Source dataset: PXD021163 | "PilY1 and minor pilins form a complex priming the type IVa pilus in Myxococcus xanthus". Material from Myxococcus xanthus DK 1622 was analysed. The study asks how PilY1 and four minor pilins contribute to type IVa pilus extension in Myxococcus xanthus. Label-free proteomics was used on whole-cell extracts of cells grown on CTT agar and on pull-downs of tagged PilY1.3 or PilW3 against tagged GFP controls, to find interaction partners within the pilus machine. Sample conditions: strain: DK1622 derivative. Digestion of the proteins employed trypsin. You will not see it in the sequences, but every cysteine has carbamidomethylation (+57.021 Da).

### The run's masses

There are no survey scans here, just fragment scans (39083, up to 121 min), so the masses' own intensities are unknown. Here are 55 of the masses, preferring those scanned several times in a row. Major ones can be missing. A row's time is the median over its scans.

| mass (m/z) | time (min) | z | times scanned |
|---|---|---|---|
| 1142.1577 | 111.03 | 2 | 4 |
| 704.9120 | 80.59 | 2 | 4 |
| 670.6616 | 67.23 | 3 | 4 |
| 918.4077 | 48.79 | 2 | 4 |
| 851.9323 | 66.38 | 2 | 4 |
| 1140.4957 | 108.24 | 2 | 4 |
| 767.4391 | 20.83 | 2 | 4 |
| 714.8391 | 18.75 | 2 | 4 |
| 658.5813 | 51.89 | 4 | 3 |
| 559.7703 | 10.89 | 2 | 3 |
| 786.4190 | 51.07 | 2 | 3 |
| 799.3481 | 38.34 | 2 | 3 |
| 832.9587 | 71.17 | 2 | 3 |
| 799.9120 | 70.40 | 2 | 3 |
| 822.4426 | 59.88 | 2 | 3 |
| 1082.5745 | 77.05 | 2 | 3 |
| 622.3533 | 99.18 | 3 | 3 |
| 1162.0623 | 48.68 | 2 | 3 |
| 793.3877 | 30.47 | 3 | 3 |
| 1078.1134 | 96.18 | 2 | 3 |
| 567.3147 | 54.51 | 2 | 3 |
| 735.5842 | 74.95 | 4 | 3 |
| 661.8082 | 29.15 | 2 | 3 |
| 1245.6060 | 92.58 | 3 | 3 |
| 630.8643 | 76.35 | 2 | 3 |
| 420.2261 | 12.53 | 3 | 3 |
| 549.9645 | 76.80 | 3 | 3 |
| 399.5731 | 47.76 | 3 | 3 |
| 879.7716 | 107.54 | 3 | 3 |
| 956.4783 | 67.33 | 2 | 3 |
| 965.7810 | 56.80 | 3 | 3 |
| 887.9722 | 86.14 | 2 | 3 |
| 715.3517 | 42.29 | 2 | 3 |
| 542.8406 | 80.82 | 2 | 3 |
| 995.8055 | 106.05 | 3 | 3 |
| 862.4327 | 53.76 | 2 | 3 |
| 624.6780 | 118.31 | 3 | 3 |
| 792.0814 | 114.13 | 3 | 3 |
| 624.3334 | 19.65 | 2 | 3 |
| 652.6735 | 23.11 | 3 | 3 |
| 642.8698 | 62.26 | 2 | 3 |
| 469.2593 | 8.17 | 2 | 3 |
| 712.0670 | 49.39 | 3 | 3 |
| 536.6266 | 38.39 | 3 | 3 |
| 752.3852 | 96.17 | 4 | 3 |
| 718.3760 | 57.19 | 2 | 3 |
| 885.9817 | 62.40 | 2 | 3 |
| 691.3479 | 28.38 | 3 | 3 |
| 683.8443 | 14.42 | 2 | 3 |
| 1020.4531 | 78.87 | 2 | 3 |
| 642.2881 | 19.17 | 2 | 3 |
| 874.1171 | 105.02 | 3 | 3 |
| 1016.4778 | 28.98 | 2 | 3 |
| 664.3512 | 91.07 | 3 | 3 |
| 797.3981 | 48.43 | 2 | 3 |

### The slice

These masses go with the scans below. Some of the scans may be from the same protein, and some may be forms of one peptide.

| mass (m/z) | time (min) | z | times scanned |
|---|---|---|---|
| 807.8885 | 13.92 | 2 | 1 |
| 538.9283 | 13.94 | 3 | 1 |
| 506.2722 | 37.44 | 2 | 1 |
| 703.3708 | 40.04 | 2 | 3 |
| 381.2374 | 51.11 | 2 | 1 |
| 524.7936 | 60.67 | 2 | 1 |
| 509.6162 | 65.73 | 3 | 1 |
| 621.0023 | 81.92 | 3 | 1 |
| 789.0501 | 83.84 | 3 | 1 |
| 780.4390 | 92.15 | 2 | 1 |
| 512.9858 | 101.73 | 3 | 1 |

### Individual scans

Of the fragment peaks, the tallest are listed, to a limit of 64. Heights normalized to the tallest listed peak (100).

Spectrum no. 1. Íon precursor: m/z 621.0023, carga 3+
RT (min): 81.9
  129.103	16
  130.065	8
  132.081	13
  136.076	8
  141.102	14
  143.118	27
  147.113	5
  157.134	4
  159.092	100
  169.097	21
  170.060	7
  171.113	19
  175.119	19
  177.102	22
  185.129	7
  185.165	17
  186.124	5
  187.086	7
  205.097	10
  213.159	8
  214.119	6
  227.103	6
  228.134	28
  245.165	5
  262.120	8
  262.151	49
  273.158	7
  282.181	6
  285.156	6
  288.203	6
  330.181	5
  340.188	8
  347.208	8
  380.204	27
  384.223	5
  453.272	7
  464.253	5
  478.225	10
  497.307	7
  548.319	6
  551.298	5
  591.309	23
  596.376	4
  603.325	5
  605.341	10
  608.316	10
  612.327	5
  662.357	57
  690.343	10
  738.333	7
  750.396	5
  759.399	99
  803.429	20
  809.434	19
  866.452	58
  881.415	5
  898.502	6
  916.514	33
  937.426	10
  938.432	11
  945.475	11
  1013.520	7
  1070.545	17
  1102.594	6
Hits:
1. KAYTPELLWPALTDSR: 99%
Source protein: Uncharacterized protein (MXAN_0144, Q1DFZ6)
Peaks accounted for:
mz,ion
159.092,imm(W)
759.399,y(7)
262.151,y(2)
916.514,b(8)
380.204,y(7) 2+
591.309,y(5)
169.097,int PA
803.429,b(7)
175.119,y(1)
141.102,int PA-CO
945.475,y(8)
478.225,y(4)
690.343,b(6)
136.076,imm(Y)
340.188,int PEL
453.272,int PELL
185.129,int AL
282.181,int PAL
898.502,b(8)-H2O
227.103,int PE
1102.594,b(9)
464.253,b(4)
157.134,int AL-CO
Further peaks fit a co-eluting peptide: LVGGVAVINVGAATETEMK (3+), giving y(1) 147.113, b(2) 213.159, b(6) 497.307, b(7) 596.376, y(6) 738.333, y(9) 937.426

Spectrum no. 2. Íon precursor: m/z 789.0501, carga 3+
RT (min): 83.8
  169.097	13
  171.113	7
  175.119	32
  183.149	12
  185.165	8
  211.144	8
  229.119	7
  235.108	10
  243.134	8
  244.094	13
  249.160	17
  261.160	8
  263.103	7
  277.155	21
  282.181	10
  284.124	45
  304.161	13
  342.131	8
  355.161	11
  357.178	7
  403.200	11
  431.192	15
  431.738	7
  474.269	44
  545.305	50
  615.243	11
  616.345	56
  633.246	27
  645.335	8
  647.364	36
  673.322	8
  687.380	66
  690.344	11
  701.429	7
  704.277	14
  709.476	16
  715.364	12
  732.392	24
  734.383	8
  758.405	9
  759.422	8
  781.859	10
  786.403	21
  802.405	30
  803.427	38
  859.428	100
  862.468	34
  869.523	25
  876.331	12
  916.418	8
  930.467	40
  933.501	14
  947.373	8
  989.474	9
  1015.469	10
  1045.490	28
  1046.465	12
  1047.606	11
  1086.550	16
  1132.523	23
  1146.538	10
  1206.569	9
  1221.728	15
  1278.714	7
Hits:
1. YLLENVAPADFSDAGDAAAGLER: 99%
Source protein: Uncharacterized protein (MXAN_0144, Q1DFZ6)
Peaks accounted for:
mz,ion
859.428,y(9)
687.380,y(7)
616.345,y(6)
545.305,y(5)
284.124,int PAD
474.269,y(4)
930.467,y(10)
803.427,b(7)
175.119,y(1)
802.405,y(8)
1045.490,y(11)
732.392,b(6)
1132.523,y(12)
786.403,b(7)-NH3
277.155,b(2)
249.160,a(2)
1086.550,b(10)
431.192,int PADF
304.161,y(2)
244.094,int EN
169.097,int AP
715.364,b(6)-NH3
355.161,int APAD
235.108,int FS
781.859,y(16) 2+
243.134,int LE
357.178,int LEN
171.113,int VA
263.103,int DF

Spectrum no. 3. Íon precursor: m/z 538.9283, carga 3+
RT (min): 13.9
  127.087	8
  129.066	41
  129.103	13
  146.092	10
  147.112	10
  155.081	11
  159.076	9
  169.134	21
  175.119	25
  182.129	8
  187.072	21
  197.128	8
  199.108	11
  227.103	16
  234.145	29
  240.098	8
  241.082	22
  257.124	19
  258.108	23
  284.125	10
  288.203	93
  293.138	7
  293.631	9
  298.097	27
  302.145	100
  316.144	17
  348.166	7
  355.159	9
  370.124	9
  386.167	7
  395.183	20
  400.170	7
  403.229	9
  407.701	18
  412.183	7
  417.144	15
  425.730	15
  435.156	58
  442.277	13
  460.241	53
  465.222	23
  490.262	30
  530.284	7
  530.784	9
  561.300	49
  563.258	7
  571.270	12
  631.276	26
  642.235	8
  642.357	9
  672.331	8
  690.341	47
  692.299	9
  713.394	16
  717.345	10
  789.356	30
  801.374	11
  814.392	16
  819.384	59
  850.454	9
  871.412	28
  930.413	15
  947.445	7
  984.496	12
Hits:
1. CHHPVIGPEQPESK: 99%
Source protein: Uncharacterized protein (MXAN_0144, Q1DFZ6)
Peaks accounted for:
mz,ion
435.156,b(3)
460.241,y(4)
234.145,y(2)
871.412,y(8)
298.097,b(2)
631.276,b(5)
407.701,y(7) 2+
316.144,b(5) 2+
814.392,y(7)
417.144,b(3)-H2O
129.103,y(1)-H2O
571.270,y(5)-NH3
984.496,y(9)
801.374,b(7)
717.345,y(6)
147.112,y(1)
284.125,int GPE
355.159,int PEQ
412.183,int GPEQ

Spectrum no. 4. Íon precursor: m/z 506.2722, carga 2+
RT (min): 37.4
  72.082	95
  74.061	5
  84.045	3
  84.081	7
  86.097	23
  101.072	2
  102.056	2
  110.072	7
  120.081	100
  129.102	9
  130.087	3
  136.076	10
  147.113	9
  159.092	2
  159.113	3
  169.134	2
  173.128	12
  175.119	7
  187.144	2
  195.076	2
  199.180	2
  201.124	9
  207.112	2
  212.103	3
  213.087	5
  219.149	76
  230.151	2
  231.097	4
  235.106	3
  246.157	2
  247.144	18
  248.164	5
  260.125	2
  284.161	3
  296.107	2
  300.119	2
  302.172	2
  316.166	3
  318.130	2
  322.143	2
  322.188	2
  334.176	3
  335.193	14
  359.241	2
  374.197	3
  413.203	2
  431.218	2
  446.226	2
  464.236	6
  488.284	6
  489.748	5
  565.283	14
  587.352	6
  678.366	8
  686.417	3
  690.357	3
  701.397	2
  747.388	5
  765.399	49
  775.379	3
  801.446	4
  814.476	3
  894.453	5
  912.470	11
Hits:
1. VFSLTESTK: 99%
Source protein: Uncharacterized protein (MXAN_0144, Q1DFZ6)
Peaks accounted for:
mz,ion
120.081,imm(F)
72.082,imm(V)
219.149,a(2)
765.399,y(7)
86.097,imm(L/I)
247.144,b(2)
335.193,y(3)
565.283,y(5)
173.128,int SL-CO
912.470,y(8)
201.124,int SL
129.102,y(1)-H2O
147.113,y(1)
678.366,y(6)
84.081,imm(K-NH3)
464.236,y(4)
74.061,imm(T)
747.388,y(7)-H2O
248.164,y(2)
213.087,int TE-H2O
894.453,y(8)-H2O
231.097,int TE
316.166,b(3)-H2O
84.045,imm(E-H2O)
130.087,y(1)-NH3
334.176,b(3)
235.106,int FS
284.161,int SLT-H2O
374.197,y(7)-H2O 2+
207.112,int FS-CO
318.130,int TES
302.172,int SLT
102.056,imm(E)
446.226,y(4)-H2O
300.119,int TES-H2O
230.151,y(2)-H2O

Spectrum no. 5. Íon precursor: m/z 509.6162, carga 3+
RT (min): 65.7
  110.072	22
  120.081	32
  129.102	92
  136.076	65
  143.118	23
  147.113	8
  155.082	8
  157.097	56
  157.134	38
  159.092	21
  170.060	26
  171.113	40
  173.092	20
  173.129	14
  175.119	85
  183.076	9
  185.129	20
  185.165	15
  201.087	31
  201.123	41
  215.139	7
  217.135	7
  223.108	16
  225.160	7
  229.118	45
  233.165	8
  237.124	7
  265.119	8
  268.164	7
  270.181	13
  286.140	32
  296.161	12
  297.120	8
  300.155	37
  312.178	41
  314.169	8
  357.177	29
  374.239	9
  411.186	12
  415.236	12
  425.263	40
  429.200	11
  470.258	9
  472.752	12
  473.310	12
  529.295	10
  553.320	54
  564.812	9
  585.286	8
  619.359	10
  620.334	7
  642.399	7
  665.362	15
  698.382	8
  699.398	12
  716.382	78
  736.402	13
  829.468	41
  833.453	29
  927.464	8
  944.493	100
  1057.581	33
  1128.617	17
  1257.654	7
Hits:
1. LGVEAIDLYQIHR: 99%
Source protein: Oxidoreductase, aldo/keto reductase family (MXAN_4003, Q1D590)
Peaks accounted for:
mz,ion
944.493,y(7)
129.102,int GV-CO
175.119,y(1)
716.382,y(5)
136.076,imm(Y)
157.097,int GV
553.320,y(4)
229.118,int VE
312.178,y(2)
829.468,y(6)
201.123,int VE-CO
171.113,b(2)
425.263,y(3)
157.134,int AI-CO
300.155,int VEA
1057.581,y(8)
286.140,int GVE
201.087,int EA
357.177,int GVEA
143.118,a(2)
110.072,imm(H)
185.129,int AI
173.092,int EA-CO
1128.617,y(9)
270.181,b(3)
472.752,y(7) 2+
296.161,int EAI-H2O
415.236,y(6) 2+
429.200,int EAID
529.295,y(8) 2+
183.076,int EA-H2O
470.258,b(5)
564.812,y(9) 2+
314.169,int EAI
927.464,y(7)-NH3
1257.654,y(10)
620.334,y(10)-H2O 2+

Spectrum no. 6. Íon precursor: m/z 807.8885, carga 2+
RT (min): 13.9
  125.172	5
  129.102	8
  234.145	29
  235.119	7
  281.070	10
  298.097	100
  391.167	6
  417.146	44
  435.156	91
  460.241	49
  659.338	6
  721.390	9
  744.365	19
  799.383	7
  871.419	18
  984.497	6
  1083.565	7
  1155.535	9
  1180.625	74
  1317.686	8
Same neutral mass as scan 3, in a different charge state and at about the same time. The peaks in common include that scan's b(2), b(3), y(2), y(4), y(8) and y(9).
Hits:
1. CHHPVIGPEQPESK: 99%
Source protein: Uncharacterized protein (MXAN_0144, Q1DFZ6)
Peaks accounted for:
mz,ion
298.097,b(2)
435.156,b(3)
1180.625,y(11)
460.241,y(4)
417.146,b(3)-H2O
234.145,y(2)
744.365,b(6)
871.419,y(8)
1155.535,b(10)
1317.686,y(12)
129.102,y(1)-H2O
799.383,p-NH3 2+
1083.565,y(10)
235.119,int HP
659.338,y(12) 2+
984.497,y(9)

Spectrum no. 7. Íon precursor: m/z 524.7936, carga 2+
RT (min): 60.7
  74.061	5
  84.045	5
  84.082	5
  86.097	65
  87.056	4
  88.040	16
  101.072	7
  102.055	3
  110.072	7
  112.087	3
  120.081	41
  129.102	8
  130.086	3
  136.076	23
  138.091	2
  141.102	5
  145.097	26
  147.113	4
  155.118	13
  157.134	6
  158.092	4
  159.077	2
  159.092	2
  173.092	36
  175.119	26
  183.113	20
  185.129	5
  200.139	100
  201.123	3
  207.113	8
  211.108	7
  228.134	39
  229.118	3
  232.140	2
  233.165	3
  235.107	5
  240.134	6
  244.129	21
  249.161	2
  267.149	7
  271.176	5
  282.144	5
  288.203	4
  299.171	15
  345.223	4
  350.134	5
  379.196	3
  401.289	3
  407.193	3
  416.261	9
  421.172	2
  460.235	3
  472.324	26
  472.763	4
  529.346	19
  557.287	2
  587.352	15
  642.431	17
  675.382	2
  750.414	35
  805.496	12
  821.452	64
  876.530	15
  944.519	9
Hits:
1. NLAYDALLR: 99%
Source protein: Uncharacterized protein (MXAN_0144, Q1DFZ6)
Peaks accounted for:
mz,ion
200.139,a(2)
86.097,imm(L/I)
821.452,y(7)
228.134,b(2)
750.414,y(6)
472.324,y(4)
175.119,y(1)
136.076,imm(Y)
88.040,imm(D)
587.352,y(5)
299.171,b(3)
207.113,int AY-CO
211.108,b(2)-NH3
157.134,int LA-CO
350.134,int AYD
235.107,int AY
282.144,b(3)-NH3
185.129,int LA
271.176,a(3)
87.056,a(1)
158.092,y(1)-NH3
288.203,y(2)
401.289,y(3)
112.087,imm(R-NH3)
421.172,int AYDA
Further peaks fit a co-eluting peptide: TAAYILAIGR (2+), giving b(2) 173.092, y(2) 232.140, b(3) 244.129, y(3) 345.223, b(4) 407.193, y(4) 416.261, y(5) 529.346, y(6) 642.431, y(7) 805.496, y(8) 876.530

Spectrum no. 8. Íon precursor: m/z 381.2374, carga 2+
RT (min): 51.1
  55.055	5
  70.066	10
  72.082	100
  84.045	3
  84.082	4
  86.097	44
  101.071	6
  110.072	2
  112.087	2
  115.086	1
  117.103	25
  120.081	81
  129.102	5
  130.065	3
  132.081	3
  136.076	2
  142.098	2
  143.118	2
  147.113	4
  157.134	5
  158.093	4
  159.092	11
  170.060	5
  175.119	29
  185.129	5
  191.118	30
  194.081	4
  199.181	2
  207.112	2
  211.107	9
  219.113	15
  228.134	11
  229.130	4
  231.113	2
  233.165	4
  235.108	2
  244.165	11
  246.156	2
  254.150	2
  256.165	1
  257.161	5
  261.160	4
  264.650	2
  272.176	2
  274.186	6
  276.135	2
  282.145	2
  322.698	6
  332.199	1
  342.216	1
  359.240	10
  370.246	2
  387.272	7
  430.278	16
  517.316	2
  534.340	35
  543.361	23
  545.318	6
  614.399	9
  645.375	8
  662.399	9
Hits:
1. FALAIAR: 99%
Source protein: Uncharacterized protein (MXAN_0144, Q1DFZ6)
Peaks accounted for:
mz,ion
120.081,imm(F)
86.097,imm(L/I)
191.118,a(2)
175.119,y(1)
543.361,y(5)
430.278,y(4)
219.113,b(2)
359.240,y(3)
614.399,y(6)
157.134,int AL-CO
185.129,int AL
229.130,y(2)-NH3
158.093,y(1)-NH3
246.156,y(2)
112.087,imm(R-NH3)
332.199,b(3)
256.165,int ALA
342.216,y(3)-NH3

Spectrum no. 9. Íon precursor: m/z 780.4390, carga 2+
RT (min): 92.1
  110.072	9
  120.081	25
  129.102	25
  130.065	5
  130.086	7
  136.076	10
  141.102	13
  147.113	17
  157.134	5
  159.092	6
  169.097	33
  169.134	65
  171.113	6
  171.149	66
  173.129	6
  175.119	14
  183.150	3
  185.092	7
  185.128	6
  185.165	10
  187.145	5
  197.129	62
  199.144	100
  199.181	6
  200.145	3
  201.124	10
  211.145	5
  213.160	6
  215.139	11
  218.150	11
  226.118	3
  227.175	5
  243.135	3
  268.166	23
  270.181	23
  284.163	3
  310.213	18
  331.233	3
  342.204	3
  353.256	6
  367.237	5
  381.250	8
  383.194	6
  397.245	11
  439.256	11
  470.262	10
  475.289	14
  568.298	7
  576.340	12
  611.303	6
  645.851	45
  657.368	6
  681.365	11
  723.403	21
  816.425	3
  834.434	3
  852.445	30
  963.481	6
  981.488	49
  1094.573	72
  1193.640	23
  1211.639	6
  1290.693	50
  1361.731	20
Hits:
1. VVAPVLEEFTGSLAK: 99%
Source protein: Uncharacterized protein (MXAN_0144, Q1DFZ6)
Peaks accounted for:
mz,ion
199.144,b(2)
1094.573,y(10)
171.149,a(2)
169.134,int PV-CO
197.129,int PV
1290.693,y(12)
981.488,y(9)
645.851,y(12) 2+
169.097,int AP
852.445,y(8)
129.102,y(1)-H2O
120.081,imm(F)
1193.640,y(11)
270.181,b(3)
268.166,int VAP
723.403,y(7)
1361.731,y(13)
310.213,int PVL
147.113,y(1)
475.289,y(5)
141.102,int AP-CO
576.340,y(6)
215.139,int LE-CO
681.365,y(13) 2+
439.256,int PVLE
218.150,y(2)
185.165,int VL-CO
201.124,y(2)-NH3
381.250,int APVL
130.086,y(1)-NH3
568.298,int PVLEE
963.481,y(9)-H2O
213.160,int VL
185.128,int LA
171.113,int VA
1211.639,b(12)-H2O
367.237,b(4)
157.134,int LA-CO
834.434,y(8)-H2O
331.233,y(3)
243.135,int LE
342.204,int VLE

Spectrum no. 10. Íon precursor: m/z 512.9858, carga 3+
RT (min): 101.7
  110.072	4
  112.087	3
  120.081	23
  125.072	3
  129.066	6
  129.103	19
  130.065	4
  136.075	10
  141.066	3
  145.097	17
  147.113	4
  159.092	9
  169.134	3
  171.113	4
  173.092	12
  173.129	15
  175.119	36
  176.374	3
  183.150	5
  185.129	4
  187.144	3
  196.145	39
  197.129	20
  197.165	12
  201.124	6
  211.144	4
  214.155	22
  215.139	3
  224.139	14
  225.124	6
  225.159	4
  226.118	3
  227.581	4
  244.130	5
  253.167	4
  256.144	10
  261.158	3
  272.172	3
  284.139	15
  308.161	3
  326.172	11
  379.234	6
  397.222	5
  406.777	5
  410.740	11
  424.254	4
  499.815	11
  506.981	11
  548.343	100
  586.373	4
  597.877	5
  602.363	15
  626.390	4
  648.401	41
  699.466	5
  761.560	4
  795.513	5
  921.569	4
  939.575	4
Hits:
1. QLTVPWLLALARR: 99%
Source protein: Uncharacterized protein (MXAN_0144, Q1DFZ6)
Peaks accounted for:
mz,ion
548.343,y(9) 2+
648.401,y(11) 2+
175.119,y(1)
214.155,a(2)
197.129,int VP
284.139,int PW
173.129,int TV-CO
224.139,b(2)-H2O
326.172,b(3)-NH3
499.815,y(8) 2+
506.981,p-H2O 3+
256.144,int PW-CO
159.092,imm(W)
225.124,b(2)-NH3
201.124,int TV
597.877,y(10) 2+
699.466,y(6)
795.513,y(7)-NH3
406.777,y(7) 2+
397.222,int PWL
586.373,y(5)
424.254,b(4)-H2O
185.129,int LA
215.139,int LT
187.144,int LT-CO
169.134,int VP-CO
112.087,imm(R-NH3)

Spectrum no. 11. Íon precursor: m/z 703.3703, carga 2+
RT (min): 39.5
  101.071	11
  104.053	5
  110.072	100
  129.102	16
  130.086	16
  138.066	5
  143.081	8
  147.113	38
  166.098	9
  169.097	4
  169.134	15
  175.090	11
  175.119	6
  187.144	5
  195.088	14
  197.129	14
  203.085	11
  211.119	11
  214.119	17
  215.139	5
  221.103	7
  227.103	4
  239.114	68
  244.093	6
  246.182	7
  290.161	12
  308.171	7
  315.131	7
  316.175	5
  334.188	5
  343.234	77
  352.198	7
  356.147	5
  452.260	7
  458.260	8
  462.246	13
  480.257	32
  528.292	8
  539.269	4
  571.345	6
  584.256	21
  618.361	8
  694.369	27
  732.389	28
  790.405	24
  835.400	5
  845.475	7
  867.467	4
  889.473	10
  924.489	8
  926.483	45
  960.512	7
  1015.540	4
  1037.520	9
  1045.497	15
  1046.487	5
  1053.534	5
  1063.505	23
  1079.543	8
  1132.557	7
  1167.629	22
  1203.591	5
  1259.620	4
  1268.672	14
Hits:
1. HTLQPEELDPVK: 99%
Source protein: Uncharacterized protein (MXAN_0144, Q1DFZ6)
Peaks accounted for:
mz,ion
110.072,imm(H)
343.234,y(3)
239.114,b(2)
926.483,y(8)
147.113,y(1)
480.257,b(4)
694.369,p-H2O 2+
1063.505,b(9)
1167.629,y(10)
584.256,int PEELD
129.102,y(1)-H2O
130.086,y(1)-NH3
1045.497,b(9)-H2O
169.134,int PV-CO
1268.672,y(11)
197.129,int PV
462.246,b(4)-H2O
101.071,imm(Q)
211.119,a(2)
1037.520,y(9)-NH3
458.260,y(4)
246.182,y(2)
352.198,b(3)
221.103,b(2)-H2O
452.260,a(4)
571.345,y(5)
1046.487,b(9)-NH3
215.139,int TL
356.147,int PEE
187.144,int TL-CO
334.188,b(3)-H2O
835.400,b(7)
227.103,int PE
1259.620,b(11)
Further peaks fit a co-eluting peptide: AAALSM(ox)IPTSTGAAK (2+), giving b(2) 143.081, b(3) 214.119, y(8) 732.389, y(9) 845.475, y(11) 1079.543

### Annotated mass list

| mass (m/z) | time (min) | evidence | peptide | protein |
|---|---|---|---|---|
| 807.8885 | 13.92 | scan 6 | CHHPVIGPEQPESK | Uncharacterized protein (Q1DFZ6) |
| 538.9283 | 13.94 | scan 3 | CHHPVIGPEQPESK | Uncharacterized protein (Q1DFZ6) |
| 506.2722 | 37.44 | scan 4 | VFSLTESTK | Uncharacterized protein (Q1DFZ6) |
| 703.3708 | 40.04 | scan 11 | HTLQPEELDPVK | Uncharacterized protein (Q1DFZ6) |
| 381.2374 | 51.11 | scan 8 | FALAIAR | Uncharacterized protein (Q1DFZ6) |
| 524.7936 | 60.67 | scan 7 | NLAYDALLR | Uncharacterized protein (Q1DFZ6) |
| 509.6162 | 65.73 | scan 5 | LGVEAIDLYQIHR | Oxidoreductase, aldo/keto reductase family (Q1D590) |
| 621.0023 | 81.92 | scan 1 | KAYTPELLWPALTDSR | Uncharacterized protein (Q1DFZ6) |
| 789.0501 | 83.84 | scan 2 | YLLENVAPADFSDAGDAAAGLER | Uncharacterized protein (Q1DFZ6) |
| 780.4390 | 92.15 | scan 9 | VVAPVLEEFTGSLAK | Uncharacterized protein (Q1DFZ6) |
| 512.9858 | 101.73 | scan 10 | QLTVPWLLALARR | Uncharacterized protein (Q1DFZ6) |

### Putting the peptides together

- Scans 1, 2, 3, 4, 6, 7, 8, 9, 10 and 11: 9 peptides of Uncharacterized protein (MXAN_0144, Q1DFZ6). These scans cover residues 554-566, 578-600, 624-637, 648-663, 669-675, 700-708, 718-738 and 871-885 of its 910 residues.